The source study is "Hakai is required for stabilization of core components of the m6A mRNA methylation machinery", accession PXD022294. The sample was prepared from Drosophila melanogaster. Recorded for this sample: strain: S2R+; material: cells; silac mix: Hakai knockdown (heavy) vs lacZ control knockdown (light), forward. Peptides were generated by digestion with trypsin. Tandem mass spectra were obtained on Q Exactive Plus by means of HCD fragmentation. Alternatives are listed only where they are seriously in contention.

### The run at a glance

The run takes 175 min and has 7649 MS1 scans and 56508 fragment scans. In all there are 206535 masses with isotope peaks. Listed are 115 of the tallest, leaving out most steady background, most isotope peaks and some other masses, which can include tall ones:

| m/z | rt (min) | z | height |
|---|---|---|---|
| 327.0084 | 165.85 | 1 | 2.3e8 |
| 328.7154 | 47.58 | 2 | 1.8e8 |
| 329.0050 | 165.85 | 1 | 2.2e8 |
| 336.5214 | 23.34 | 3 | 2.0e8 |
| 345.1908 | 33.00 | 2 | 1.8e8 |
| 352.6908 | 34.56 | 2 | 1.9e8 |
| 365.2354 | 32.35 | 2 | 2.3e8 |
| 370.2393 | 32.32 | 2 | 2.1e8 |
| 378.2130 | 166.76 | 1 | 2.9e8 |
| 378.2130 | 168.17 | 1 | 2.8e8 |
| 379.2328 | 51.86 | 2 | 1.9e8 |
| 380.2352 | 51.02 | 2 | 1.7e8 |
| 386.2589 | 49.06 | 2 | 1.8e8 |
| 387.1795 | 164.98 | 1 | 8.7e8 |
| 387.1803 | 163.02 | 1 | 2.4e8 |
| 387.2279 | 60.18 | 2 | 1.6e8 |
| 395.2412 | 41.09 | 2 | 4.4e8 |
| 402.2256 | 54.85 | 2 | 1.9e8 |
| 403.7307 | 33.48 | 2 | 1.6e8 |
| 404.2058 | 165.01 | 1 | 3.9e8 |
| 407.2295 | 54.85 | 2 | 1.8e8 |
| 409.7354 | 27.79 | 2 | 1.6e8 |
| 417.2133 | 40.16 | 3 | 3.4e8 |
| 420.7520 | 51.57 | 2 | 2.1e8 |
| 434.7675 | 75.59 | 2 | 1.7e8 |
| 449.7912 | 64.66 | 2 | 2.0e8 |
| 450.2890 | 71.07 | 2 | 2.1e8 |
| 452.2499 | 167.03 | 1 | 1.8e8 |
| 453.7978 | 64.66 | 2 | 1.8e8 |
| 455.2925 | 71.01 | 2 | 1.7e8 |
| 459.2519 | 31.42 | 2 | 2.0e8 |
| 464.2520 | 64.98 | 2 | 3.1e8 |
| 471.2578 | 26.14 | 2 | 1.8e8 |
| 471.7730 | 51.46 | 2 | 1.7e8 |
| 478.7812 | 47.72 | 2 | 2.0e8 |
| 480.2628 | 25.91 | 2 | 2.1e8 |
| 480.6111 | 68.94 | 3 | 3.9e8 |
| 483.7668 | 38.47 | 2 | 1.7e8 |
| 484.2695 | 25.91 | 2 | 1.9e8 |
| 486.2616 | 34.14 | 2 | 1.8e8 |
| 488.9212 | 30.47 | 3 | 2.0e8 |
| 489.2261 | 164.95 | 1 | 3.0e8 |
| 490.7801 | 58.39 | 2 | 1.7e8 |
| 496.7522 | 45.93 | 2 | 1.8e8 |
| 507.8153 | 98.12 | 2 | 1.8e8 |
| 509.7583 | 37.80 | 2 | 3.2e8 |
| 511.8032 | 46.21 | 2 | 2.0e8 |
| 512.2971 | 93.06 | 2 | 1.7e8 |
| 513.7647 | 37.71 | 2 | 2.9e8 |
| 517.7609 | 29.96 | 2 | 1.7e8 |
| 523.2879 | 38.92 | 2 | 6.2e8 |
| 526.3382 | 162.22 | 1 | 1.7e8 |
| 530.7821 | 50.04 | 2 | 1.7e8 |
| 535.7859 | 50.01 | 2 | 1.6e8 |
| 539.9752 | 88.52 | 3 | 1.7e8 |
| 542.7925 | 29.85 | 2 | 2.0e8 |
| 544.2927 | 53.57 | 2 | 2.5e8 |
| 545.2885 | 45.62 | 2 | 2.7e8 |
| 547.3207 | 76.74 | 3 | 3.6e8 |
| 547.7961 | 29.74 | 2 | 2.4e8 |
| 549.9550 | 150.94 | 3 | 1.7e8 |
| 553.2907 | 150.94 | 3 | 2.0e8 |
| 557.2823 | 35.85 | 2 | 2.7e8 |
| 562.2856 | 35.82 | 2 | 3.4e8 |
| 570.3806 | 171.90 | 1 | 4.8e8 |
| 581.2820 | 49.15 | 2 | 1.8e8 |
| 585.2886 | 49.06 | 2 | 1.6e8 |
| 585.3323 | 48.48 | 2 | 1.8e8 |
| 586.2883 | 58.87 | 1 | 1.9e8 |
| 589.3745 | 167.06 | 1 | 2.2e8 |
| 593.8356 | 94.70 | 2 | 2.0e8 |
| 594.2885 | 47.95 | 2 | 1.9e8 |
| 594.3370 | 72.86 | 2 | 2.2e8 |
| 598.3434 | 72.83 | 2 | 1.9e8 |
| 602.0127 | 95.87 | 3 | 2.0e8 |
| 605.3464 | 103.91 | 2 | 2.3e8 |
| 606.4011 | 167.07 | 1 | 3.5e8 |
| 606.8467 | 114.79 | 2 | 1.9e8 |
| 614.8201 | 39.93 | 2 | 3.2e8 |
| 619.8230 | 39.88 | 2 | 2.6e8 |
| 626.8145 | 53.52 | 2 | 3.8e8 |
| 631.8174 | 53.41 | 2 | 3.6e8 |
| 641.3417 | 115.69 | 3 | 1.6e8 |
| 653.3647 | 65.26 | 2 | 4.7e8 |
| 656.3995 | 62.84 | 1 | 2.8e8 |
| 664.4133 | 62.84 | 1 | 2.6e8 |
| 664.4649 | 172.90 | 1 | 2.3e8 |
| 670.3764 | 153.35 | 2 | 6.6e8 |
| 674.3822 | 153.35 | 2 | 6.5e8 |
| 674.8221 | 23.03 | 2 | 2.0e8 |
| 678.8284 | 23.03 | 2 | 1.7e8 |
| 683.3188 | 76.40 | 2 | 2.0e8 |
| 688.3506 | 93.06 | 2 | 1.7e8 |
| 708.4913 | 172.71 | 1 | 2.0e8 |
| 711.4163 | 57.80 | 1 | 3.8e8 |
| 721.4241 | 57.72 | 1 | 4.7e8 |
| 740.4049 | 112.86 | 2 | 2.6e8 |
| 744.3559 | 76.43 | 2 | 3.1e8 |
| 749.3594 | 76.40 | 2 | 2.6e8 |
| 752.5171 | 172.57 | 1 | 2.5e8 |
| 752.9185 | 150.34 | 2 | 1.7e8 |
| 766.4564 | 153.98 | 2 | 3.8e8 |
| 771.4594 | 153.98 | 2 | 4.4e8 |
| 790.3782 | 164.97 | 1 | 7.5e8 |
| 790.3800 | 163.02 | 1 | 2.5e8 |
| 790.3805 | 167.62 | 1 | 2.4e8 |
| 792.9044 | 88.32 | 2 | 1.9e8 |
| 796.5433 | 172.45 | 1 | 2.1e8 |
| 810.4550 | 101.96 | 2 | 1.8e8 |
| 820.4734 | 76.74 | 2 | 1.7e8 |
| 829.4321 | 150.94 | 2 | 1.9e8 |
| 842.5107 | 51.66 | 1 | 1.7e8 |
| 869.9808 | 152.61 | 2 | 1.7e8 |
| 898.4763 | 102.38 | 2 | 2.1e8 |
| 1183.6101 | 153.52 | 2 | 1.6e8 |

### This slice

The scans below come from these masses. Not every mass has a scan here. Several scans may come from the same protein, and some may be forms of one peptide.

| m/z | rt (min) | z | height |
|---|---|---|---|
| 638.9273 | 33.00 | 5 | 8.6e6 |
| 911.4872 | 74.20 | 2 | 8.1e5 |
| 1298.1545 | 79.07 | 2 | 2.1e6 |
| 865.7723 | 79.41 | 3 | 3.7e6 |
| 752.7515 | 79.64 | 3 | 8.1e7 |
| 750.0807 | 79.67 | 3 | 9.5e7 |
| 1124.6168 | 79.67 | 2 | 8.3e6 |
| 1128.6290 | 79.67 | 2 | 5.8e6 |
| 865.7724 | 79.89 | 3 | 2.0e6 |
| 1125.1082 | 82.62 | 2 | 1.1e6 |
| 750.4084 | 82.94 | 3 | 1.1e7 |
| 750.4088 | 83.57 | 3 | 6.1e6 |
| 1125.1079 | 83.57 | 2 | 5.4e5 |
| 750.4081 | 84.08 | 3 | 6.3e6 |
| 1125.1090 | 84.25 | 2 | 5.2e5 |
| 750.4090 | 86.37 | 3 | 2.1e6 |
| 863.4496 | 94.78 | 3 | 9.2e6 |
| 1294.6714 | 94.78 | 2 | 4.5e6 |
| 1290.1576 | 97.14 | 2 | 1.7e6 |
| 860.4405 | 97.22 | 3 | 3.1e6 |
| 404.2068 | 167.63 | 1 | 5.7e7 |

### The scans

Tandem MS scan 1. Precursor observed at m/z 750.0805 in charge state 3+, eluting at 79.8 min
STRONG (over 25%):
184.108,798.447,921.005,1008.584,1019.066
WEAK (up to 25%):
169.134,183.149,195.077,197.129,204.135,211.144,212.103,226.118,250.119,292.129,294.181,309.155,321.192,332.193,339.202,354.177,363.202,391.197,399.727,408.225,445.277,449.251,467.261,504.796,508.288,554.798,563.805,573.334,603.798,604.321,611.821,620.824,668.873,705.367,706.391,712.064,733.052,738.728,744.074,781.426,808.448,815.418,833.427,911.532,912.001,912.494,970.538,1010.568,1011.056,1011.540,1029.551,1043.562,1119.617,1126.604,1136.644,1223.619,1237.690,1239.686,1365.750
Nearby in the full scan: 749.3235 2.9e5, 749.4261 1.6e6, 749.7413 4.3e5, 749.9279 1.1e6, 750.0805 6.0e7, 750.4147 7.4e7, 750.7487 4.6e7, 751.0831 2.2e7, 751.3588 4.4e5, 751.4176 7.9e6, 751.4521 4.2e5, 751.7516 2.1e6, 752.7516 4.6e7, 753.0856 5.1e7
Peptide call: NPPVPQLHQTQPIPQQLQGK
P(correct): 0.99
Assigned peaks: 204.135 [y2]; 332.193 [y3]; 445.277 [y4]; 573.334 [y5]; 798.447 [y7]; 399.727 [y7++]; 911.532 [y8]; 1008.584 [y9]; 504.796 [y9++]; 1136.644 [y10]; 1237.690 [y11]; 1365.750 [y12]; 808.448 [y14++]; 921.005 [y16++]; 970.538 [y17++]; 1019.066 [y18++]; 712.064 [y19+++]; 212.103 [b2]; 309.155 [b3]; 408.225 [b4]; 1011.540 [b9]; 620.824 [b11++]; 781.426 [y7-NH3]; 1119.617 [y10-NH3]; 912.001 [y16-H2O++]; 912.494 [y16-NH3++]; 195.077 [b2-NH3]; 292.129 [b3-NH3]; 391.197 [b4-NH3]; 1223.619 [b11-NH3]; 611.821 [b11-H2O++]; 184.108 [a2]; 744.074 [p-H2O+++]; 169.134 [internal PV-CO]; 183.149 [internal PI-CO]; 197.129 [internal PV]; 211.144 [internal PI]; 226.118 [internal PQ]; 294.181 [internal PPV]; 339.202 [internal PQL]; 354.177 [internal PQQ]; 467.261 [internal IPQQ]; 604.321 [internal PQLHQ]; 705.367 [internal PQLHQT]

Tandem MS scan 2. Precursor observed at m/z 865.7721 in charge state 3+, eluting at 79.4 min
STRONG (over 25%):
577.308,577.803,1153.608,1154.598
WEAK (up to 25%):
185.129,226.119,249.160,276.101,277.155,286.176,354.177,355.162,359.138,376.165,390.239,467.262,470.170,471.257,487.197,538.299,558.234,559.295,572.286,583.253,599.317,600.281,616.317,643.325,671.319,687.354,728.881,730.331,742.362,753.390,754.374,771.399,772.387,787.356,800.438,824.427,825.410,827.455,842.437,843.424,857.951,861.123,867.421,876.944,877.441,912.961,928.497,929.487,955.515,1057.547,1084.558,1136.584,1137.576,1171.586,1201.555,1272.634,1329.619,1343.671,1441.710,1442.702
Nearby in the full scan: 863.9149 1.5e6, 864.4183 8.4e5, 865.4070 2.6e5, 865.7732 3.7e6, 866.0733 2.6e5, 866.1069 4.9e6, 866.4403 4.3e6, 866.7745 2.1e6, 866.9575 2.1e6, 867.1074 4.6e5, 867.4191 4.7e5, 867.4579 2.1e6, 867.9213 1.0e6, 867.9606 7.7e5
Peptide call: AITGQQTAAPN[+0.9840]M[+15.9949]QIPGAQIAGGAQQR
P(correct): 0.75
Also possible: AITGQQTAAPNM[+15.9949]Q[+0.9840]IPGAQIAGGAQQR (prob. 0.10); AITGQQTAAPNM[+15.9949]QIPGAQ[+0.9840]IAGGAQQR (prob. 0.10)
Assigned peaks (first sequence): 559.295 [y5]; 616.317 [y6]; 687.354 [y7]; 800.438 [y8]; 928.497 [y9]; 1153.608 [y12]; 577.308 [y12++]; 877.441 [y17++]; 912.961 [y18++]; 185.129 [b2]; 286.176 [b3]; 471.257 [b5]; 599.317 [b6]; 771.399 [b8]; 842.437 [b9]; 1201.555 [b12]; 1329.619 [b13]; 1442.702 [b14]; 1136.584 [y12-NH3]; 753.390 [b8-H2O]; 754.374 [b8-NH3]; 824.427 [b9-H2O]; 825.410 [b9-NH3]; 226.119 [internal PGA]; 354.177 [internal PGAQ]; 355.162 [internal AAPN[+0.9840]]; 467.262 [internal PGAQI]; 538.299 [internal PGAQIA]

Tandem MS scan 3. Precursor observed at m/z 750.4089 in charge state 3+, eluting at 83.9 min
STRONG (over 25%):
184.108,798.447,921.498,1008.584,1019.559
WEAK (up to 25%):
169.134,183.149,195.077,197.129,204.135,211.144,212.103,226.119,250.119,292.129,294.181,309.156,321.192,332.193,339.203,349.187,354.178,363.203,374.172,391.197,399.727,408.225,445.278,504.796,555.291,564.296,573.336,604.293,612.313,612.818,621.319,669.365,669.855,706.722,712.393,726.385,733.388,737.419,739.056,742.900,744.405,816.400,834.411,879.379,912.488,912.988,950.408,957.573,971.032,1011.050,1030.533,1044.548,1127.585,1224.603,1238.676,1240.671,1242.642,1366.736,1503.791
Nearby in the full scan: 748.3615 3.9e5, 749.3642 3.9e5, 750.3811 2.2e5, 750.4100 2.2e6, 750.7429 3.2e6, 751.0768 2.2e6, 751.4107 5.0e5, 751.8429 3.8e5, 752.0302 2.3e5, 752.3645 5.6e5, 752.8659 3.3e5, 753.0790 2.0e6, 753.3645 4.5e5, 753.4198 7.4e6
Relative to scan 1, this peptide measures about 0.99 Da heavier. Shared peaks include that scan's y2, y3, y4, y5, y7, y7++, y9 and y9++. Moved by the same mass, divided by the ion's charge: scan 1's b11++ to 621.319, y11 to 1238.676, y12 to 1366.736, y16++ to 921.498, y17++ to 971.032.
Peptide call: NPPVPQLHQTQ[+0.9840]PIPQQLQGK
P(correct): 0.90
Also possible: NPPVPQLHQ[+0.9840]TQPIPQQLQGK (prob. 0.10)
Assigned peaks (first sequence): 204.135 [y2]; 332.193 [y3]; 445.278 [y4]; 573.336 [y5]; 798.447 [y7]; 399.727 [y7++]; 1008.584 [y9]; 504.796 [y9++]; 1238.676 [y11]; 1366.736 [y12]; 1503.791 [y13]; 921.498 [y16++]; 971.032 [y17++]; 1019.559 [y18++]; 712.393 [y19+++]; 212.103 [b2]; 309.156 [b3]; 408.225 [b4]; 621.319 [b11++]; 726.385 [b13++]; 912.488 [y16-H2O++]; 912.988 [y16-NH3++]; 1011.050 [y18-NH3++]; 195.077 [b2-NH3]; 292.129 [b3-NH3]; 391.197 [b4-NH3]; 1224.603 [b11-NH3]; 612.313 [b11-H2O++]; 184.108 [a2]; 744.405 [p-H2O+++]; 169.134 [internal PV-CO]; 183.149 [internal PI-CO]; 197.129 [internal PV]; 211.144 [internal PI]; 226.119 [internal PQ]; 294.181 [internal PPV]; 339.203 [internal PQL]; 354.178 [internal PQQ]; 612.818 [b11-H2O++ 13C]

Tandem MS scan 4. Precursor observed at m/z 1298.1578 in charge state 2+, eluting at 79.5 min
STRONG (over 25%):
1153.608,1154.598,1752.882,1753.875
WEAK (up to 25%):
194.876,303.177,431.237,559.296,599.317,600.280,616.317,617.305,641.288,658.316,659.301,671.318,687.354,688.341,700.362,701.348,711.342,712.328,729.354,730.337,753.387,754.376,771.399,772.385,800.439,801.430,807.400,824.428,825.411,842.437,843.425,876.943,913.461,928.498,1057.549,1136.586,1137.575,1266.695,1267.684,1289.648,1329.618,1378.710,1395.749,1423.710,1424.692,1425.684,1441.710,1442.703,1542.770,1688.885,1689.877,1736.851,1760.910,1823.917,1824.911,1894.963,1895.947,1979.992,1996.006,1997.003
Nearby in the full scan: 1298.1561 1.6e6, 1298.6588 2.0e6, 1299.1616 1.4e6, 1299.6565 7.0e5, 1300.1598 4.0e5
Peptide call: AITGQQTAAPNM[+15.9949]Q[+0.9840]IPGAQIAGGAQQR
P(correct): 0.40
Also possible: AITGQQTAAPNM[+15.9949]QIPGAQ[+0.9840]IAGGAQQR (prob. 0.20)
Assigned peaks (first sequence): 303.177 [y2]; 431.237 [y3]; 559.296 [y5]; 616.317 [y6]; 687.354 [y7]; 800.439 [y8]; 928.498 [y9]; 1153.608 [y12]; 1266.695 [y13]; 1395.749 [y14]; 1542.770 [y15]; 1753.875 [y17]; 1824.911 [y18]; 1895.947 [y19]; 1997.003 [y20]; 599.317 [b6]; 700.362 [b7]; 771.399 [b8]; 842.437 [b9]; 1329.618 [b13]; 1442.703 [b14]; 1979.992 [b20]; 1136.586 [y12-NH3]; 1378.710 [y14-NH3]; 1689.877 [y17-CH4SO]; 1736.851 [y17-NH3]; 1760.910 [y18-CH4SO]; 753.387 [b8-H2O]; 754.376 [b8-NH3]; 824.428 [b9-H2O]; 825.411 [b9-NH3]; 1424.692 [b14-H2O]; 1425.684 [b14-NH3]; 1289.648 [p-NH3++]

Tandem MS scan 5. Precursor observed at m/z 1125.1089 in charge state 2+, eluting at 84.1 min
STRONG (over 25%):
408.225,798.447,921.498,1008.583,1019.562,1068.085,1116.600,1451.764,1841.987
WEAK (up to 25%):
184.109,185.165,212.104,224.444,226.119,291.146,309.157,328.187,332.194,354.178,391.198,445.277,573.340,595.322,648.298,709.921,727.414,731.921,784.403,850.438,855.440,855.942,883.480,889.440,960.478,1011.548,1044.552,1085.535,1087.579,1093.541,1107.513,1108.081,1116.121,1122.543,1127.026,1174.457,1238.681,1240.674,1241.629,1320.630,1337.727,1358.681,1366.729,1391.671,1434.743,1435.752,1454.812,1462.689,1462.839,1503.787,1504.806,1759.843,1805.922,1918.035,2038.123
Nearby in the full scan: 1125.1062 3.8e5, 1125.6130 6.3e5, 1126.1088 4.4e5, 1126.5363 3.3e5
Same neutral mass as scan 3, in a different charge state and at about the same time. Recurring here: that scan's y5, y7, y9, y11, y12, y13, y16++ and y18++.
Peptide call: NPPVPQLHQTQ[+0.9840]PIPQQLQGK
P(correct): 0.95
Assigned peaks: 332.194 [y3]; 445.277 [y4]; 573.340 [y5]; 798.447 [y7]; 1008.583 [y9]; 1238.681 [y11]; 1366.729 [y12]; 1503.787 [y13]; 1841.987 [y16]; 921.498 [y16++]; 2038.123 [y18]; 1019.562 [y18++]; 1068.085 [y19++]; 212.104 [b2]; 309.157 [b3]; 408.225 [b4]; 883.480 [b8]; 1011.548 [b9]; 1241.629 [b11]; 1451.764 [b13]; 1918.035 [b17]; 291.146 [b3-H2O]; 391.198 [b4-NH3]; 1434.743 [b13-NH3]; 184.109 [a2]; 1116.600 [p-NH3++]; 226.119 [internal PQ]; 354.178 [internal PQQ]; 595.322 [internal PQQLQ]; 1435.752 [b13-NH3 13C]

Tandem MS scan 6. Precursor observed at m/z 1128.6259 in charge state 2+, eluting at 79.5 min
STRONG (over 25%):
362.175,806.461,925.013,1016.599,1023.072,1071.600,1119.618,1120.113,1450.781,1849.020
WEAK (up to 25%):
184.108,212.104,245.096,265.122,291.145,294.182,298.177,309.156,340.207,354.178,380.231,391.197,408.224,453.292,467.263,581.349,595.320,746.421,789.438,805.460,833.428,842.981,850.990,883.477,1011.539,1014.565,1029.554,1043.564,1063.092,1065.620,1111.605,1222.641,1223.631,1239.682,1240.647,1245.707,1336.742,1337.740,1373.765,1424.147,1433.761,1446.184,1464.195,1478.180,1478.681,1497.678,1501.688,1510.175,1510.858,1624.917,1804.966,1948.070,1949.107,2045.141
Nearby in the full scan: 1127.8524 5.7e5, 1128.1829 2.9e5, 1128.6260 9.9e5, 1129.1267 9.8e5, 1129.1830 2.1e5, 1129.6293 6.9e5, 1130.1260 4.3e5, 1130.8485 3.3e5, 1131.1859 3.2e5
Compared with scan 1, this peptide measures about 8.02 Da heavier. Recurring here: scan 1's b2, b3, b4 and b9. Shifted by that mass: scan 1's y3 to 340.207, y4 to 453.292, y5 to 581.349, y7 to 806.461, y9 to 1016.599.
Peptide call: NPPVPQLHQTQPIPQQLQGK[+8.0142]
P(correct): 0.99
Assigned peaks: 340.207 [y3]; 453.292 [y4]; 581.349 [y5]; 806.461 [y7]; 1016.599 [y9]; 1245.707 [y11]; 1373.765 [y12]; 1849.020 [y16]; 925.013 [y16++]; 2045.141 [y18]; 1023.072 [y18++]; 1071.600 [y19++]; 212.104 [b2]; 309.156 [b3]; 408.224 [b4]; 746.421 [b7]; 883.477 [b8]; 1011.539 [b9]; 1240.647 [b11]; 1450.781 [b13]; 789.438 [y7-NH3]; 1014.565 [y18-NH3++]; 1063.092 [y19-NH3++]; 291.145 [b3-H2O]; 391.197 [b4-NH3]; 1222.641 [b11-H2O]; 1433.761 [b13-NH3]; 184.108 [a2]; 380.231 [a4]; 1119.618 [p-H2O++]; 1120.113 [p-NH3++]; 294.182 [internal PPV]; 354.178 [internal PQQ]; 467.263 [internal IPQQ]; 595.320 [internal PQQLQ]

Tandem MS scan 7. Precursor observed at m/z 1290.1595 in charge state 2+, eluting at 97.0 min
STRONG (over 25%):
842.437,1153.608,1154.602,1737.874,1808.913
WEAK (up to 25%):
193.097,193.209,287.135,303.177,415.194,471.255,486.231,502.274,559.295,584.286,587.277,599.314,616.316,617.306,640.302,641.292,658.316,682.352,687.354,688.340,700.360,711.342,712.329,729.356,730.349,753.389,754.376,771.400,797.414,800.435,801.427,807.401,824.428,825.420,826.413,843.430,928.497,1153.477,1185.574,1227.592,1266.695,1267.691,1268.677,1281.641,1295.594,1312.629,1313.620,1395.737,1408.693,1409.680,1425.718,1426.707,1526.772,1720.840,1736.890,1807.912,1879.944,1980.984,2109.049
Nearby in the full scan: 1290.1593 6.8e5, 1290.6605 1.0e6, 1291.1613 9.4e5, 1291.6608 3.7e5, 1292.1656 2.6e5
Peptide call: AITGQQTAAPNMQ[+0.9840]IPGAQIAGGAQQR
P(correct): 0.95
Assigned peaks: 303.177 [y2]; 502.274 [y4]; 559.295 [y5]; 616.316 [y6]; 687.354 [y7]; 800.435 [y8]; 928.497 [y9]; 1153.608 [y12]; 1266.695 [y13]; 1395.737 [y14]; 1526.772 [y15]; 1737.874 [y17]; 1808.913 [y18]; 1879.944 [y19]; 1980.984 [y20]; 2109.049 [y21]; 471.255 [b5]; 599.314 [b6]; 700.360 [b7]; 771.400 [b8]; 842.437 [b9]; 1313.620 [b13]; 1426.707 [b14]; 1720.840 [y17-NH3]; 682.352 [b7-H2O]; 753.389 [b8-H2O]; 754.376 [b8-NH3]; 824.428 [b9-H2O]; 1295.594 [b13-H2O]; 1408.693 [b14-H2O]; 1409.680 [b14-NH3]; 1281.641 [p-NH3++]; 287.135 [internal TGQ]; 415.194 [internal TGQQ]; 1154.602 [y12 13C]; 1267.691 [y13 13C]

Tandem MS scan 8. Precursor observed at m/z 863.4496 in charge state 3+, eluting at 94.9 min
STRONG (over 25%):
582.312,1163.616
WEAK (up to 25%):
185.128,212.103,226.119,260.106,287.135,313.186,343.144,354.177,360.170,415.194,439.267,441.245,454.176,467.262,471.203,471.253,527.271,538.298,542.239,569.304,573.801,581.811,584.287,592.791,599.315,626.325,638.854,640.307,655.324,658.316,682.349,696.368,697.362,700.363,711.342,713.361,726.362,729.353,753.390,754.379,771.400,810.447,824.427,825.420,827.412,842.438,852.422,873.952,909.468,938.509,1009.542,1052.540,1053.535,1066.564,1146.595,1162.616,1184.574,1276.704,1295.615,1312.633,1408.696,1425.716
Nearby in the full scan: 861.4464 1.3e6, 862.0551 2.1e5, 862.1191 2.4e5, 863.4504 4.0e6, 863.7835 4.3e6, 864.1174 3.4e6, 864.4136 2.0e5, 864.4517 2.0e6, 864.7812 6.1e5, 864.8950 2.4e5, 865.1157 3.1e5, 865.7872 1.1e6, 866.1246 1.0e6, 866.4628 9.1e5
Against scan 7, the neutral mass is about 9.02 Da heavier. Recurring here: scan 7's b5, b6, b7, b8 and b9.
Peptide call: AITGQQTAAPNMQIPGAQIAGGAQQR[+10.0083]
P(correct): 0.99
Assigned peaks: 313.186 [y2]; 441.245 [y3]; 569.304 [y5]; 626.325 [y6]; 697.362 [y7]; 810.447 [y8]; 938.509 [y9]; 1009.542 [y10]; 1066.564 [y11]; 1163.616 [y12]; 582.312 [y12++]; 1276.704 [y13]; 638.854 [y13++]; 825.420 [y16++]; 873.952 [y17++]; 909.468 [y18++]; 185.128 [b2]; 471.253 [b5]; 599.315 [b6]; 700.363 [b7]; 771.400 [b8]; 842.438 [b9]; 1053.535 [b11]; 1184.574 [b12]; 1312.633 [b13]; 1425.716 [b14]; 1146.595 [y12-NH3]; 573.801 [y12-NH3++]; 682.349 [b7-H2O]; 753.390 [b8-H2O]; 754.379 [b8-NH3]; 824.427 [b9-H2O]; 1295.615 [b13-NH3]; 1408.696 [b14-NH3]; 212.103 [internal PN]; 226.119 [internal PGA]; 260.106 [internal MQ]; 287.135 [internal TGQ]; 343.144 [internal PNM]; 354.177 [internal AAPN]; 415.194 [internal TGQQ]; 467.262 [internal PGAQI]; 471.203 [internal PNMQ]; 538.298 [internal PGAQIA]; 584.287 [internal PNMQI]

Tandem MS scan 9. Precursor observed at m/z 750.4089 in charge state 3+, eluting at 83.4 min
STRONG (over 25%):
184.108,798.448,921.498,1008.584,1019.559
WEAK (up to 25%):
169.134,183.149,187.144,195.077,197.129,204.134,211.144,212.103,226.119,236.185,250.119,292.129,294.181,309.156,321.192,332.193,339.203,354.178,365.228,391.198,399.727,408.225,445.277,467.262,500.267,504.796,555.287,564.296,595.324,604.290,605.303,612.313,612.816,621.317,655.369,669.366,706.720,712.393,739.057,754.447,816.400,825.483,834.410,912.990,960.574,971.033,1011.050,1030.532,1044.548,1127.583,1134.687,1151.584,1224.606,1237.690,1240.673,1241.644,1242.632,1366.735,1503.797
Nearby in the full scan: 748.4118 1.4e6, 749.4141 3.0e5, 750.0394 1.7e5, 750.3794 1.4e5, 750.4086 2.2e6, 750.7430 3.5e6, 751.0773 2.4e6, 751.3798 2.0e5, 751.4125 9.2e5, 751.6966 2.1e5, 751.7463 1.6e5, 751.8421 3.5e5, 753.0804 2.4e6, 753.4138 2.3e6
Same precursor as scan 3 and at about the same time. A modification may sit on another residue here, which would move the fragments between the two sites. Recurring here: scan 3's y9, y9++, y12, y13, y16++, y17++, y18++ and y19+++.
Peptide call: NPPVPQLHQ[+0.9840]TQPIPQQLQGK
P(correct): 0.90
Also possible: NPPVPQLHQTQ[+0.9840]PIPQQLQGK (prob. 0.05)
Assigned peaks (first sequence): 204.134 [y2]; 332.193 [y3]; 445.277 [y4]; 798.448 [y7]; 399.727 [y7++]; 1008.584 [y9]; 504.796 [y9++]; 1237.690 [y11]; 1366.735 [y12]; 1503.797 [y13]; 921.498 [y16++]; 971.033 [y17++]; 1019.559 [y18++]; 712.393 [y19+++]; 212.103 [b2]; 309.156 [b3]; 408.225 [b4]; 621.317 [b11++]; 912.990 [y16-NH3++]; 1011.050 [y18-NH3++]; 195.077 [b2-NH3]; 292.129 [b3-NH3]; 391.198 [b4-NH3]; 1224.606 [b11-NH3]; 612.313 [b11-H2O++]; 184.108 [a2]; 169.134 [internal PV-CO]; 183.149 [internal PI-CO]; 197.129 [internal PV]; 211.144 [internal PI]; 226.119 [internal PQ]; 294.181 [internal PPV]; 339.203 [internal PQL]; 354.178 [internal PQQ]; 467.262 [internal IPQQ]; 595.324 [internal PQQLQ]; 605.303 [internal PQLHQ[+0.9840]]; 612.816 [b11-H2O++ 13C]

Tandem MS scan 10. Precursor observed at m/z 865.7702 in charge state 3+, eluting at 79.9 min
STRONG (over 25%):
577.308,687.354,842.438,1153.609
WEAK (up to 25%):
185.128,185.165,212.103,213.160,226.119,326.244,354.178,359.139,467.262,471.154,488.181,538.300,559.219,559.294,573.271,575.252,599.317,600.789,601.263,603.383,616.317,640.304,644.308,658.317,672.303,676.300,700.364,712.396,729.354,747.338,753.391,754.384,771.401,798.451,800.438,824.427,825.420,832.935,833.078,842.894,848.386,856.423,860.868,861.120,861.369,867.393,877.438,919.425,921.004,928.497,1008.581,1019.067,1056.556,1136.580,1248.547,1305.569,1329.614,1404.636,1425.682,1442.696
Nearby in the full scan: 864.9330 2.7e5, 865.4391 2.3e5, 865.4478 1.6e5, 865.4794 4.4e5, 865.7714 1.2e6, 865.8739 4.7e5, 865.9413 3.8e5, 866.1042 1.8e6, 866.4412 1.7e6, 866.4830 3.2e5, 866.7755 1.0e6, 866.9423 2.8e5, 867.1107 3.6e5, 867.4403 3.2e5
Compared with scan 7, the neutral mass is about 15.98 Da heavier. Shared peaks include scan 7's b8, b9, y5, y6, y7, y8, y9 and y12. Shifted by that mass: that scan's b13 to 1329.614, b14 to 1442.696.
Peptide call: AITGQQTAAPNM[+15.9949]Q[+0.9840]IPGAQIAGGAQQR
P(correct): 0.85
Also possible: AITGQQTAAPN[+0.9840]M[+15.9949]QIPGAQIAGGAQQR (prob. 0.15)
Assigned peaks (first sequence): 559.294 [y5]; 616.317 [y6]; 687.354 [y7]; 800.438 [y8]; 928.497 [y9]; 1056.556 [y11]; 1153.609 [y12]; 577.308 [y12++]; 877.438 [y17++]; 185.128 [b2]; 599.317 [b6]; 700.364 [b7]; 771.401 [b8]; 842.438 [b9]; 1329.614 [b13]; 1442.696 [b14]; 1136.580 [y12-NH3]; 753.391 [b8-H2O]; 824.427 [b9-H2O]; 1425.682 [b14-NH3]; 212.103 [internal PN]; 226.119 [internal PGA]; 354.178 [internal AAPN]; 359.139 [internal PNM[+15.9949]]; 467.262 [internal PGAQI]; 488.181 [internal PNM[+15.9949]Q[+0.9840]]; 538.300 [internal PGAQIA]; 601.263 [internal PNM[+15.9949]Q[+0.9840]I]

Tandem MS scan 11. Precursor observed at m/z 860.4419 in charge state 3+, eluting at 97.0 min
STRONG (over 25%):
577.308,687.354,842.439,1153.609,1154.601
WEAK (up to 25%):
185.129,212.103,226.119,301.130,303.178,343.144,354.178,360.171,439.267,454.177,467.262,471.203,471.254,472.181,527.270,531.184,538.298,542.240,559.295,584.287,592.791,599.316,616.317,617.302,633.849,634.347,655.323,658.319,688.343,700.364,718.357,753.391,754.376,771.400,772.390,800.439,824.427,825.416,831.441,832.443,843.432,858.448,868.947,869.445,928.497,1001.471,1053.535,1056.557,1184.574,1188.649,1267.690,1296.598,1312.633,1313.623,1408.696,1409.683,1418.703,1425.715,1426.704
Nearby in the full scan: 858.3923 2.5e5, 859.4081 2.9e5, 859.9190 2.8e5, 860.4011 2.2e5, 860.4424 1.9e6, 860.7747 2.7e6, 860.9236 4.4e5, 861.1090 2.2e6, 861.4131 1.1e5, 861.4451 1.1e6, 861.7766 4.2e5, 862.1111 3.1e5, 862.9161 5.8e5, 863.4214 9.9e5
The same neutral mass as scan 7, at another charge and at about the same time. The peaks in common include that scan's b14, y2, y5, y6, y7, y8, y9 and y12.
Peptide call: AITGQQTAAPNMQ[+0.9840]IPGAQIAGGAQQR
P(correct): 0.80
Also possible: AITGQQTAAPNMQIPGAQIAGGAQQR via the M+1 peak (prob. 0.15)
Assigned peaks (first sequence): 303.178 [y2]; 559.295 [y5]; 616.317 [y6]; 687.354 [y7]; 800.439 [y8]; 928.497 [y9]; 1056.557 [y11]; 1153.609 [y12]; 577.308 [y12++]; 633.849 [y13++]; 869.445 [y17++]; 185.129 [b2]; 471.254 [b5]; 599.316 [b6]; 700.364 [b7]; 771.400 [b8]; 842.439 [b9]; 1053.535 [b11]; 1184.574 [b12]; 1313.623 [b13]; 1426.704 [b14]; 753.391 [b8-H2O]; 754.376 [b8-NH3]; 824.427 [b9-H2O]; 825.416 [b9-NH3]; 1296.598 [b13-NH3]; 1408.696 [b14-H2O]; 1409.683 [b14-NH3]; 212.103 [internal PN]; 226.119 [internal PGA]; 343.144 [internal PNM]; 354.178 [internal AAPN]; 467.262 [internal PGAQI]; 538.298 [internal PGAQIA]; 634.347 [y13++ 13C]

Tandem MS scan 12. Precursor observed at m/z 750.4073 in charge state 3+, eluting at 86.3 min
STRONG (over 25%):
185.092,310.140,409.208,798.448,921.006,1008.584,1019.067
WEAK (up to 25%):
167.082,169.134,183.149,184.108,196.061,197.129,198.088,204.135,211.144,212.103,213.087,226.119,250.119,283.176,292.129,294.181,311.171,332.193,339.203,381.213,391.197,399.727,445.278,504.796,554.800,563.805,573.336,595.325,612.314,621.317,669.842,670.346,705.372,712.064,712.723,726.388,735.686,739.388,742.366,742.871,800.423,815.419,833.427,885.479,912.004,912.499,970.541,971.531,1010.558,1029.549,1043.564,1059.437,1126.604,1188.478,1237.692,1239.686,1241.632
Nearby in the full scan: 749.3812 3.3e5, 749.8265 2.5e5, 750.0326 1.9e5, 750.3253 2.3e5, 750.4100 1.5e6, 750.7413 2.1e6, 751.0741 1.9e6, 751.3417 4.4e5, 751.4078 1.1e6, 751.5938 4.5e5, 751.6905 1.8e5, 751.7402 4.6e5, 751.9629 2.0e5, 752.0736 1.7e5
The same neutral mass as scan 5, at another charge, but 2 min later. A modification may sit on another residue here, which would move the fragments between the two sites. The peaks in common include scan 5's b11, y3, y4, y5, y7 and y9.
Peptide call: N[+0.9840]PPVPQLHQTQPIPQQLQGK
P(correct): 0.95
Assigned peaks: 204.135 [y2]; 332.193 [y3]; 445.278 [y4]; 573.336 [y5]; 798.448 [y7]; 399.727 [y7++]; 1008.584 [y9]; 504.796 [y9++]; 1237.692 [y11]; 921.006 [y16++]; 970.541 [y17++]; 1019.067 [y18++]; 712.064 [y19+++]; 213.087 [b2]; 310.140 [b3]; 409.208 [b4]; 1241.632 [b11]; 621.317 [b11++]; 669.842 [b12++]; 726.388 [b13++]; 912.004 [y16-H2O++]; 912.499 [y16-NH3++]; 1010.558 [y18-NH3++]; 196.061 [b2-NH3]; 292.129 [b3-H2O]; 391.197 [b4-H2O]; 612.314 [b11-H2O++]; 185.092 [a2]; 381.213 [a4]; 169.134 [internal PV-CO]; 183.149 [internal PI-CO]; 197.129 [internal PV]; 211.144 [internal PI]; 226.119 [internal PQ]; 294.181 [internal PPV]; 339.203 [internal PQL]; 595.325 [internal PQQLQ]; 705.372 [internal PQLHQT]; 670.346 [b12++ 13C]

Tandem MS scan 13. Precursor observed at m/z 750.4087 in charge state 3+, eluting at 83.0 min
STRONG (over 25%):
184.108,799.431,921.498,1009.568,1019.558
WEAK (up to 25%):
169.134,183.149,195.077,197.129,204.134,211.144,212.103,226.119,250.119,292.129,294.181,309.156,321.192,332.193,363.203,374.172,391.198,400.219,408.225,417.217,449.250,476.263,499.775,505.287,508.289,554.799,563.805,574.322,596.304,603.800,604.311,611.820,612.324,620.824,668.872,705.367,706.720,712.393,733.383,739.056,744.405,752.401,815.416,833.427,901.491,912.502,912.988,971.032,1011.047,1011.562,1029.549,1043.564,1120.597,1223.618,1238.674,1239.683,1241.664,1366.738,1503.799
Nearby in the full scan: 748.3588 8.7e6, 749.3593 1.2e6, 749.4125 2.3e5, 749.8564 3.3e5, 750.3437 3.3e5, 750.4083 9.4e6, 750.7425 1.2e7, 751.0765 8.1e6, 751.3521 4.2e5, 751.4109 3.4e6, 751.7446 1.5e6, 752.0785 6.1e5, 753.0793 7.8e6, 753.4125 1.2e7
The same precursor as scan 3. A modification may sit on another residue here, which would move the fragments between the two sites. Shared peaks include scan 3's y3, y11, y12, y13, y16++, y17++, y18++ and y19+++.
Peptide call: NPPVPQLHQTQPIPQQ[+0.9840]LQGK
P(correct): 0.85
Also possible: NPPVPQLHQTQPIPQ[+0.9840]QLQGK (prob. 0.10); NPPVPQLHQTQPIPQQLQ[+0.9840]GK (prob. 0.05)
Assigned peaks (first sequence): 204.134 [y2]; 332.193 [y3]; 574.322 [y5]; 799.431 [y7]; 400.219 [y7++]; 1009.568 [y9]; 505.287 [y9++]; 1238.674 [y11]; 1366.738 [y12]; 1503.799 [y13]; 752.401 [y13++]; 921.498 [y16++]; 971.032 [y17++]; 1019.558 [y18++]; 712.393 [y19+++]; 212.103 [b2]; 309.156 [b3]; 408.225 [b4]; 620.824 [b11++]; 1120.597 [y10-NH3]; 912.988 [y16-NH3++]; 1011.047 [y18-NH3++]; 195.077 [b2-NH3]; 292.129 [b3-NH3]; 391.198 [b4-NH3]; 1223.618 [b11-NH3]; 611.820 [b11-H2O++]; 184.108 [a2]; 744.405 [p-H2O+++]; 169.134 [internal PV-CO]; 183.149 [internal PI-CO]; 197.129 [internal PV]; 211.144 [internal PI]; 226.119 [internal PQ]; 294.181 [internal PPV]; 476.263 [internal PQLH]; 596.304 [internal PQQ[+0.9840]LQ]; 705.367 [internal PQLHQT]

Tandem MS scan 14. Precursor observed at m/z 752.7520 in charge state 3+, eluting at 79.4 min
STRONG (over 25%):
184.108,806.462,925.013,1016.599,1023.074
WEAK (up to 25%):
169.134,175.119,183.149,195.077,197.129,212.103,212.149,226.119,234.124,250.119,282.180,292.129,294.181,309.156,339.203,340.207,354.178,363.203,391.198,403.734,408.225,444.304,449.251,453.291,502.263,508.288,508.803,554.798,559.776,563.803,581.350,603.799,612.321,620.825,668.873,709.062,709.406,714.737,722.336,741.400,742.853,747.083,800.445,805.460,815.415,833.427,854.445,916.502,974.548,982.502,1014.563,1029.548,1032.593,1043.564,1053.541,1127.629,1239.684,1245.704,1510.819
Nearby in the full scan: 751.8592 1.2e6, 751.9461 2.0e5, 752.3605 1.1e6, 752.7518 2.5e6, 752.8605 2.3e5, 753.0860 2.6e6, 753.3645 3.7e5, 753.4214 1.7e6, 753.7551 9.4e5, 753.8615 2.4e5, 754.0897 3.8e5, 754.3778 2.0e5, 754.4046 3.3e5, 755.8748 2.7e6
The same neutral mass as scan 6, at another charge and at about the same time. The peaks in common include scan 6's y3, y4, y5, y7, y9, y11, y16++ and y18++.
Peptide call: NPPVPQLHQTQPIPQQLQGK[+8.0142]
P(correct): 0.99
Assigned peaks: 212.149 [y2]; 340.207 [y3]; 453.291 [y4]; 581.350 [y5]; 709.406 [y6]; 806.462 [y7]; 403.734 [y7++]; 1016.599 [y9]; 508.803 [y9++]; 1245.704 [y11]; 1510.819 [y13]; 925.013 [y16++]; 974.548 [y17++]; 1023.074 [y18++]; 714.737 [y19+++]; 212.103 [b2]; 309.156 [b3]; 408.225 [b4]; 620.825 [b11++]; 1127.629 [y10-NH3]; 916.502 [y16-NH3++]; 1014.563 [y18-NH3++]; 195.077 [b2-NH3]; 292.129 [b3-NH3]; 391.198 [b4-NH3]; 184.108 [a2]; 169.134 [internal PV-CO]; 197.129 [internal PV]; 226.119 [internal PQ]; 294.181 [internal PPV]; 339.203 [internal PQL]; 354.178 [internal PQQ]

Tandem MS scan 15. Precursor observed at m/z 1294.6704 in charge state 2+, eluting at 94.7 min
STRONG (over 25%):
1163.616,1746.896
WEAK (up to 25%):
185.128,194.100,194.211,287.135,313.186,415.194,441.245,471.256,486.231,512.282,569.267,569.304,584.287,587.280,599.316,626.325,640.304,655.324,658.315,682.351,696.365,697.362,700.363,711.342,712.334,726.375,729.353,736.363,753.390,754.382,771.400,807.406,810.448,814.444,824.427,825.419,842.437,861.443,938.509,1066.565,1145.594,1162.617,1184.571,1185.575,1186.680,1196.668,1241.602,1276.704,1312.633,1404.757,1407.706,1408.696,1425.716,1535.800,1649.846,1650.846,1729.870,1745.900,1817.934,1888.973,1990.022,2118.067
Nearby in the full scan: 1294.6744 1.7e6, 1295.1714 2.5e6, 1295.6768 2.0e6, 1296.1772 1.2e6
Same neutral mass as scan 8, in a different charge state and at about the same time. Shared peaks include that scan's y6, y7, y8, y9, y11, y12, y13 and y16++.
Peptide call: AITGQQTAAPNMQIPGAQIAGGAQQR[+10.0083]
P(correct): 0.99
Assigned peaks: 313.186 [y2]; 441.245 [y3]; 512.282 [y4]; 569.304 [y5]; 626.325 [y6]; 697.362 [y7]; 810.448 [y8]; 938.509 [y9]; 1066.565 [y11]; 1163.616 [y12]; 1276.704 [y13]; 1404.757 [y14]; 1535.800 [y15]; 1649.846 [y16]; 825.419 [y16++]; 1746.896 [y17]; 1817.934 [y18]; 1888.973 [y19]; 1990.022 [y20]; 2118.067 [y21]; 185.128 [b2]; 471.256 [b5]; 599.316 [b6]; 700.363 [b7]; 771.400 [b8]; 842.437 [b9]; 1184.571 [b12]; 1312.633 [b13]; 1425.716 [b14]; 1729.870 [y17-NH3]; 682.351 [b7-H2O]; 753.390 [b8-H2O]; 824.427 [b9-H2O]; 1407.706 [b14-H2O]; 1408.696 [b14-NH3]; 814.444 [a9]; 287.135 [internal TGQ]; 415.194 [internal TGQQ]; 584.287 [internal PNMQI]; 1185.575 [b12 13C]; 1650.846 [y16 13C]

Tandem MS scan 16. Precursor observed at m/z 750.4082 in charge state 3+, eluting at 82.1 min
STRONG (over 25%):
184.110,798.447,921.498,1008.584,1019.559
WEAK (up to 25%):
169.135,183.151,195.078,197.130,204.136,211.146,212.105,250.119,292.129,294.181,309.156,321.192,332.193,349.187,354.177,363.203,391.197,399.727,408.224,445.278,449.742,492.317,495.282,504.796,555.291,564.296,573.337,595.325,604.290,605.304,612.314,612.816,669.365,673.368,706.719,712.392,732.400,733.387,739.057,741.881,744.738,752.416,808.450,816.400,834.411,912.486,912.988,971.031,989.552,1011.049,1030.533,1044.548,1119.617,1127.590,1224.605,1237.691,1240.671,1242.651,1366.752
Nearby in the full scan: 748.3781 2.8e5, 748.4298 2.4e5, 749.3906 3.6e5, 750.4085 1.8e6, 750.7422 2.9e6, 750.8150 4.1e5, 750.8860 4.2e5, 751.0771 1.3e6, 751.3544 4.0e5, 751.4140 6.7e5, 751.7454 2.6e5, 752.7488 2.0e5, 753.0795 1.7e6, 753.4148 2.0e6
The same neutral mass as scan 5, in a different charge state, but 2 min earlier. A modification may sit on another residue here, which would move the fragments between the two sites. Shared peaks include scan 5's b4, y3, y4, y5, y7, y9, y16++ and y18++.
Peptide call: NPPVPQ[+0.9840]LHQTQPIPQQLQGK
P(correct): 0.75
Also possible: NPPVPQLHQ[+0.9840]TQPIPQQLQGK (prob. 0.20)
Assigned peaks (first sequence): 204.136 [y2]; 332.193 [y3]; 445.278 [y4]; 573.337 [y5]; 798.447 [y7]; 399.727 [y7++]; 1008.584 [y9]; 504.796 [y9++]; 1237.691 [y11]; 808.450 [y14++]; 921.498 [y16++]; 971.031 [y17++]; 1019.559 [y18++]; 712.392 [y19+++]; 212.105 [b2]; 309.156 [b3]; 408.224 [b4]; 1119.617 [y10-NH3]; 912.486 [y16-H2O++]; 912.988 [y16-NH3++]; 1011.049 [y18-NH3++]; 195.078 [b2-NH3]; 292.129 [b3-NH3]; 391.197 [b4-NH3]; 1224.605 [b11-NH3]; 612.314 [b11-H2O++]; 184.110 [a2]; 744.738 [p-NH3+++]; 169.135 [internal PV-CO]; 183.151 [internal PI-CO]; 197.130 [internal PV]; 211.146 [internal PI]; 294.181 [internal PPV]; 354.177 [internal PQQ]; 605.304 [internal PQ[+0.9840]LHQ]; 673.368 [internal PVPQ[+0.9840]LH]; 612.816 [b11-H2O++ 13C]

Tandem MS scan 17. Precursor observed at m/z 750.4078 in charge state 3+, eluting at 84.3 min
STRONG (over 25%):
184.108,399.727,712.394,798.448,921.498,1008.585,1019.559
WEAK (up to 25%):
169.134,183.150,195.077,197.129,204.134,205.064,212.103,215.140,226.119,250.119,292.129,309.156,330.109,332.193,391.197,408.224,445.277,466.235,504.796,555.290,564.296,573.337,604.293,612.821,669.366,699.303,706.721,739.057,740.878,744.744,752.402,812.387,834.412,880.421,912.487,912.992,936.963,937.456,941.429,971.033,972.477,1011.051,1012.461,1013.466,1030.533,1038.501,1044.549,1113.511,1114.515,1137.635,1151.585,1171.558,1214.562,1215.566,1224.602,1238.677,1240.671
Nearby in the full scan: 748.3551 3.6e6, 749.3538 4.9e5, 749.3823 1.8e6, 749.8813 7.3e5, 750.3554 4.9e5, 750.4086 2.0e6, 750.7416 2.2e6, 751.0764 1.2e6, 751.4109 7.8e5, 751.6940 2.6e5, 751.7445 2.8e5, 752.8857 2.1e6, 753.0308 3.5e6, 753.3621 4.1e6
The same precursor as scan 12, but 2 min earlier. A modification may sit on another residue here, which would move the fragments between the two sites. Recurring here: scan 12's y2, y3, y4, y5, y7, y7++, y9 and y9++.
Peptide call: NPPVPQLHQTQ[+0.9840]PIPQQLQGK
P(correct): 0.95
Assigned peaks: 204.134 [y2]; 332.193 [y3]; 445.277 [y4]; 573.337 [y5]; 798.448 [y7]; 399.727 [y7++]; 1008.585 [y9]; 504.796 [y9++]; 1137.635 [y10]; 1238.677 [y11]; 752.402 [y13++]; 921.498 [y16++]; 971.033 [y17++]; 1019.559 [y18++]; 712.394 [y19+++]; 212.103 [b2]; 309.156 [b3]; 408.224 [b4]; 912.487 [y16-H2O++]; 912.992 [y16-NH3++]; 1011.051 [y18-NH3++]; 195.077 [b2-NH3]; 292.129 [b3-NH3]; 391.197 [b4-NH3]; 1224.602 [b11-NH3]; 184.108 [a2]; 169.134 [internal PV-CO]; 197.129 [internal PV]; 226.119 [internal PQ]

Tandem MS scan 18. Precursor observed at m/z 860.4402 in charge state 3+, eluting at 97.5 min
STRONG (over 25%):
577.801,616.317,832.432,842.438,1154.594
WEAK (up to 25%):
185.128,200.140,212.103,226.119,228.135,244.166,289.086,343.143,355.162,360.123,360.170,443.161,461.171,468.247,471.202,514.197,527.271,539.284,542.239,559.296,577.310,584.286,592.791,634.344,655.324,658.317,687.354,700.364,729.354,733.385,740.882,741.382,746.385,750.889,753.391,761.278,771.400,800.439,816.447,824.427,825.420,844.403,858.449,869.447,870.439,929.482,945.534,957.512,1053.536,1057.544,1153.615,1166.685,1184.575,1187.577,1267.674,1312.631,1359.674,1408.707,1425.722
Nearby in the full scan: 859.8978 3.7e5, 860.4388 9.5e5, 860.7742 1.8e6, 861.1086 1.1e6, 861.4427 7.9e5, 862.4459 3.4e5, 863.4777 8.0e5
Same neutral mass as scan 7, in a different charge state and at about the same time. A modification may sit on another residue here, which would move the fragments between the two sites. Shared peaks include scan 7's b7, b8, b9, y5, y6, y7 and y8.
Peptide call: AITGQQTAAPNMQIPGAQ[+0.9840]IAGGAQQR
P(correct): 0.99
Assigned peaks: 559.296 [y5]; 616.317 [y6]; 687.354 [y7]; 800.439 [y8]; 929.482 [y9]; 1057.544 [y11]; 1154.594 [y12]; 577.801 [y12++]; 1267.674 [y13]; 634.344 [y13++]; 869.447 [y17++]; 185.128 [b2]; 700.364 [b7]; 771.400 [b8]; 842.438 [b9]; 1053.536 [b11]; 1184.575 [b12]; 1312.631 [b13]; 1425.722 [b14]; 753.391 [b8-H2O]; 824.427 [b9-H2O]; 825.420 [b9-NH3]; 212.103 [internal PN]; 226.119 [internal PGA]; 343.143 [internal PNM]; 355.162 [internal PGAQ[+0.9840]]; 468.247 [internal PGAQ[+0.9840]I]; 471.202 [internal PNMQ]; 539.284 [internal PGAQ[+0.9840]IA]; 584.286 [internal PNMQI]

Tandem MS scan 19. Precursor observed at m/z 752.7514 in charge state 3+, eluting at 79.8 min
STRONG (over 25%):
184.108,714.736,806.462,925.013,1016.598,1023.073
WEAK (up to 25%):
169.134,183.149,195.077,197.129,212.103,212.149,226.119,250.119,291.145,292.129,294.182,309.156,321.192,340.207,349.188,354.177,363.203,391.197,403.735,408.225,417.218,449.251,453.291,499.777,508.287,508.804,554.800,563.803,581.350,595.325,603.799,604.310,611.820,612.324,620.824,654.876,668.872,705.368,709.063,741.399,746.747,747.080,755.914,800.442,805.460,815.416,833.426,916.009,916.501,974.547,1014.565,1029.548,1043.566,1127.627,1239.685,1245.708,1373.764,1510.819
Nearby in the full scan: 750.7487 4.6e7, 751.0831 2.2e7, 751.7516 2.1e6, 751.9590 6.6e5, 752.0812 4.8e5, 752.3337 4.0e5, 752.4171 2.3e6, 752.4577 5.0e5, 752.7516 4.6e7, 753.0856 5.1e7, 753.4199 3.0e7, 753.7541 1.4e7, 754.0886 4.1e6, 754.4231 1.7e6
The same precursor as scan 14 and at about the same time. Shared peaks include that scan's y9, y9++, y11, y13, y16++, y17++, y18++ and y19+++.
Peptide call: NPPVPQLHQTQPIPQQLQGK[+8.0142]
P(correct): 0.99
Assigned peaks: 212.149 [y2]; 340.207 [y3]; 453.291 [y4]; 581.350 [y5]; 806.462 [y7]; 403.735 [y7++]; 1016.598 [y9]; 508.804 [y9++]; 1245.708 [y11]; 1373.764 [y12]; 1510.819 [y13]; 755.914 [y13++]; 925.013 [y16++]; 974.547 [y17++]; 1023.073 [y18++]; 714.736 [y19+++]; 212.103 [b2]; 309.156 [b3]; 408.225 [b4]; 620.824 [b11++]; 1127.627 [y10-NH3]; 916.009 [y16-H2O++]; 916.501 [y16-NH3++]; 1014.565 [y18-NH3++]; 195.077 [b2-NH3]; 291.145 [b3-H2O]; 292.129 [b3-NH3]; 391.197 [b4-NH3]; 611.820 [b11-H2O++]; 184.108 [a2]; 746.747 [p-H2O+++]; 747.080 [p-NH3+++]; 169.134 [internal PV-CO]; 197.129 [internal PV]; 226.119 [internal PQ]; 294.182 [internal PPV]; 354.177 [internal PQQ]; 705.368 [internal PQLHQT]; 612.324 [b11-H2O++ 13C]

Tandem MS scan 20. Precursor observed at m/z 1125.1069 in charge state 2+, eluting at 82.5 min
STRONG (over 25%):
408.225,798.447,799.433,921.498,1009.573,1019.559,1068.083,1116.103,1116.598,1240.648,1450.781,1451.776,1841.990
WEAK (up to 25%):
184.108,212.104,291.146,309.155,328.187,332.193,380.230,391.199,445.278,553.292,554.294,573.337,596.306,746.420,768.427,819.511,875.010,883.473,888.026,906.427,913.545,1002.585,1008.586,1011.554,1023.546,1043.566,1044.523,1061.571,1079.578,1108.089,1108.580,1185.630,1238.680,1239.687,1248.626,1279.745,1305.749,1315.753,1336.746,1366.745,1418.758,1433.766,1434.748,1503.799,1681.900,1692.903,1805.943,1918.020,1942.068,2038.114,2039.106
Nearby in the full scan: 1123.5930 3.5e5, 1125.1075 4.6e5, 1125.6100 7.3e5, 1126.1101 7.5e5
Same neutral mass as scan 12, in a different charge state, but 4 min earlier. A modification may sit on another residue here, which would move the fragments between the two sites. Recurring here: scan 12's y3, y4 and y5.
Peptide call: NPPVPQLHQTQPIPQ[+0.9840]QLQGK
P(correct): 0.85
Also possible: NPPVPQLHQTQPIPQQ[+0.9840]LQGK (prob. 0.05)
Assigned peaks (first sequence): 332.193 [y3]; 445.278 [y4]; 573.337 [y5]; 799.433 [y7]; 1009.573 [y9]; 1238.680 [y11]; 1366.745 [y12]; 1503.799 [y13]; 1841.990 [y16]; 921.498 [y16++]; 2038.114 [y18]; 1019.559 [y18++]; 1068.083 [y19++]; 212.104 [b2]; 309.155 [b3]; 408.225 [b4]; 746.420 [b7]; 883.473 [b8]; 1240.648 [b11]; 1450.781 [b13]; 1918.020 [b17]; 1023.546 [b18++]; 291.146 [b3-H2O]; 391.199 [b4-NH3]; 1433.766 [b13-NH3]; 184.108 [a2]; 380.230 [a4]; 1116.103 [p-H2O++]; 1116.598 [p-NH3++]; 596.306 [internal PQ[+0.9840]QLQ]; 1239.687 [y11 13C]; 1451.776 [b13 13C]; 2039.106 [y18 13C]

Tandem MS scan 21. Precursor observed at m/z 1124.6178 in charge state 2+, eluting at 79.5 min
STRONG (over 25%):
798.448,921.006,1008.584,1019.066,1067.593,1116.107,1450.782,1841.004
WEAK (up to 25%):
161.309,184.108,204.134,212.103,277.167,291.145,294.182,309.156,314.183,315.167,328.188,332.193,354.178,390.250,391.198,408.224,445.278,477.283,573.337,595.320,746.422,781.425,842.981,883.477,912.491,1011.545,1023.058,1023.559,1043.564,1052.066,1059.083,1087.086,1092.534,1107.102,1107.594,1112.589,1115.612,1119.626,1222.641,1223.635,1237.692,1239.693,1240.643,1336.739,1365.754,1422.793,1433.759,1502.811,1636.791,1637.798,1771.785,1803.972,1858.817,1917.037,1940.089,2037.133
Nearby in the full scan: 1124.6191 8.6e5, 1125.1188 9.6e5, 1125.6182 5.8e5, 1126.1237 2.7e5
Same neutral mass as scan 1, at another charge and at about the same time. The peaks in common include scan 1's y4, y5, y7, y9, y11, y12, y16++ and y18++.
Peptide call: NPPVPQLHQTQPIPQQLQGK
P(correct): 0.99
Assigned peaks: 204.134 [y2]; 332.193 [y3]; 445.278 [y4]; 573.337 [y5]; 798.448 [y7]; 1008.584 [y9]; 1237.692 [y11]; 1365.754 [y12]; 1502.811 [y13]; 1841.004 [y16]; 921.006 [y16++]; 1940.089 [y17]; 2037.133 [y18]; 1019.066 [y18++]; 1067.593 [y19++]; 212.103 [b2]; 309.156 [b3]; 408.224 [b4]; 746.422 [b7]; 883.477 [b8]; 1011.545 [b9]; 1112.589 [b10]; 1240.643 [b11]; 1450.782 [b13]; 1917.037 [b17]; 1023.058 [b18++]; 314.183 [y3-H2O]; 315.167 [y3-NH3]; 781.425 [y7-NH3]; 1119.626 [y10-NH3]; 912.491 [y16-NH3++]; 1059.083 [y19-NH3++]; 291.145 [b3-H2O]; 391.198 [b4-NH3]; 1222.641 [b11-H2O]; 1433.759 [b13-NH3]; 184.108 [a2]; 1422.793 [a13]; 1115.612 [p-H2O++]; 1116.107 [p-NH3++]; 294.182 [internal PPV]; 354.178 [internal PQQ]; 595.320 [internal PQQLQ]; 1023.559 [b18++ 13C]; 1223.635 [b11-H2O 13C]

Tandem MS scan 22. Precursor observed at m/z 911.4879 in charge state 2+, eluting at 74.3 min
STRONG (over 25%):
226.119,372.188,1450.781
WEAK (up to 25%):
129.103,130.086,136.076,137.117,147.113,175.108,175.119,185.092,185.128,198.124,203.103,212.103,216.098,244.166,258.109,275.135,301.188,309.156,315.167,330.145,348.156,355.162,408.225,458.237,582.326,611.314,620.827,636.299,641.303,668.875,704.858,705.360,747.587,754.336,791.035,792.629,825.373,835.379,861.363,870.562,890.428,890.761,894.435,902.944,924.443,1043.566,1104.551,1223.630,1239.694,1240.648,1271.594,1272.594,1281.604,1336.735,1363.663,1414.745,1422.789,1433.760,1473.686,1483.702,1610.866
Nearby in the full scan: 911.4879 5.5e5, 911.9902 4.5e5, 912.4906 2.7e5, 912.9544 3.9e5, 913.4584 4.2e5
Relative to scan 1, this peptide measures about 426.26 Da lighter. Shared peaks include that scan's b2, b3, b4 and b11++. Shifted by that mass: that scan's y7 to 372.188 (y3 here), y9 to 582.326 (y5 here).
Peptide call: NPPVPQLHQTQPIPQQ
P(correct): 0.80
Assigned peaks: 275.135 [y2]; 372.188 [y3]; 582.326 [y5]; 1414.745 [y12]; 1610.866 [y14]; 212.103 [b2]; 309.156 [b3]; 408.225 [b4]; 1240.648 [b11]; 620.827 [b11++]; 1450.781 [b13]; 258.109 [y2-NH3]; 355.162 [y3-NH3]; 1433.760 [b13-NH3]; 1422.789 [a13]; 198.124 [internal PQ-CO]; 226.119 [internal PQ]

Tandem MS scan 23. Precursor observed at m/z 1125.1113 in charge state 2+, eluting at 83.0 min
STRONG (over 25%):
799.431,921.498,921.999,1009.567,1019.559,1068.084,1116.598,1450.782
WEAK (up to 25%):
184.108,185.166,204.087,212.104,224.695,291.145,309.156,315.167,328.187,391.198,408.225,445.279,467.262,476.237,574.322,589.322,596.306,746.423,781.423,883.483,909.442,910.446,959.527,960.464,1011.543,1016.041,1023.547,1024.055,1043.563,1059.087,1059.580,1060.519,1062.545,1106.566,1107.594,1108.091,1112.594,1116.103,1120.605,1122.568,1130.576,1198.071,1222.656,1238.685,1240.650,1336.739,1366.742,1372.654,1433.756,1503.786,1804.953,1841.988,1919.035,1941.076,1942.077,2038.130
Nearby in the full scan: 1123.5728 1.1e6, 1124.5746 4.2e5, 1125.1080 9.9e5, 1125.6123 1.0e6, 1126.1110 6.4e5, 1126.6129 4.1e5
Same neutral mass as scan 3, in a different charge state. A modification may sit on another residue here, which would move the fragments between the two sites. Shared peaks include that scan's b3, b4, y4, y11, y12, y13, y16++ and y18++.
Peptide call: NPPVPQLHQTQPIPQQ[+0.9840]LQGK
P(correct): 0.95
Assigned peaks: 445.279 [y4]; 574.322 [y5]; 799.431 [y7]; 1009.567 [y9]; 1238.685 [y11]; 1366.742 [y12]; 1503.786 [y13]; 1841.988 [y16]; 921.498 [y16++]; 1941.076 [y17]; 2038.130 [y18]; 1019.559 [y18++]; 1068.084 [y19++]; 212.104 [b2]; 309.156 [b3]; 408.225 [b4]; 746.423 [b7]; 883.483 [b8]; 1011.543 [b9]; 1112.594 [b10]; 1240.650 [b11]; 1450.782 [b13]; 1804.953 [b16]; 959.527 [b17++]; 1023.547 [b18++]; 315.167 [y3-NH3]; 1120.605 [y10-NH3]; 1059.087 [y19-H2O++]; 1059.580 [y19-NH3++]; 291.145 [b3-H2O]; 391.198 [b4-NH3]; 1222.656 [b11-H2O]; 1433.756 [b13-NH3]; 184.108 [a2]; 1116.103 [p-H2O++]; 1116.598 [p-NH3++]; 596.306 [internal PQQ[+0.9840]LQ]; 921.999 [y16++ 13C]; 1024.055 [b18++ 13C]; 1942.077 [y17 13C]

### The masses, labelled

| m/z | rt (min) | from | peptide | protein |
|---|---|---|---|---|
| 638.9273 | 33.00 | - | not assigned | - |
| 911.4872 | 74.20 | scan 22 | NPPVPQLHQTQPIPQQ (uncertain) | pAbp, if the peptide is right |
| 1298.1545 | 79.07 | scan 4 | AITGQQTAAPNM[+15.9949]Q[+0.9840]IPGAQIAGGAQQR (only a guess) | pAbp, if the peptide is right |
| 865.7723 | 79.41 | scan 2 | AITGQQTAAPN[+0.9840]M[+15.9949]QIPGAQIAGGAQQR (site uncertain) | pAbp |
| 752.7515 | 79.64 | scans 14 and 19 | NPPVPQLHQTQPIPQQLQGK[+8.0142] | pAbp |
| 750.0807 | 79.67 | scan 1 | NPPVPQLHQTQPIPQQLQGK | pAbp |
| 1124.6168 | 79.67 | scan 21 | NPPVPQLHQTQPIPQQLQGK | pAbp |
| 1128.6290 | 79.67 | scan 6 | NPPVPQLHQTQPIPQQLQGK[+8.0142] | pAbp |
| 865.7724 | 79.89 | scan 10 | AITGQQTAAPNM[+15.9949]Q[+0.9840]IPGAQIAGGAQQR (site uncertain) | pAbp |
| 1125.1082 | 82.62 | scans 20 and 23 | NPPVPQLHQTQPIPQQ[+0.9840]LQGK | pAbp |
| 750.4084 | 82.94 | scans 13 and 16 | NPPVPQLHQTQPIPQQ[+0.9840]LQGK (site uncertain) | pAbp |
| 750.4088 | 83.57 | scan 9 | NPPVPQLHQ[+0.9840]TQPIPQQLQGK (site uncertain) | pAbp |
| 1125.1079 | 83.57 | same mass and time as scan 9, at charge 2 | NPPVPQLHQ[+0.9840]TQPIPQQLQGK (site uncertain) | pAbp |
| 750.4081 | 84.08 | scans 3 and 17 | NPPVPQLHQTQ[+0.9840]PIPQQLQGK | pAbp |
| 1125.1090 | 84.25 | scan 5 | NPPVPQLHQTQ[+0.9840]PIPQQLQGK | pAbp |
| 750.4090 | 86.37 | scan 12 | N[+0.9840]PPVPQLHQTQPIPQQLQGK | pAbp |
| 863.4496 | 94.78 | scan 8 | AITGQQTAAPNMQIPGAQIAGGAQQR[+10.0083] | pAbp |
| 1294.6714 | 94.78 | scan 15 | AITGQQTAAPNMQIPGAQIAGGAQQR[+10.0083] | pAbp |
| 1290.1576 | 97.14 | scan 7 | AITGQQTAAPNMQ[+0.9840]IPGAQIAGGAQQR | pAbp |
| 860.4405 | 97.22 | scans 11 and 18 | AITGQQTAAPNMQIPGAQ[+0.9840]IAGGAQQR | pAbp |
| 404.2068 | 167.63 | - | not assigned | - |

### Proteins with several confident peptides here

- Scans 1, 2, 3, 5, 6, 7, 8, 9, 10, 11, 12, 13, 14, 15, 16, 17, 18, 19, 20, 21 and 23: 2 peptides of Polyadenylate-binding protein (pAbp, P21187). These scans cover residues 494-519 and 531-550 of its 634 residues. Scans 4 and 22 may belong here too.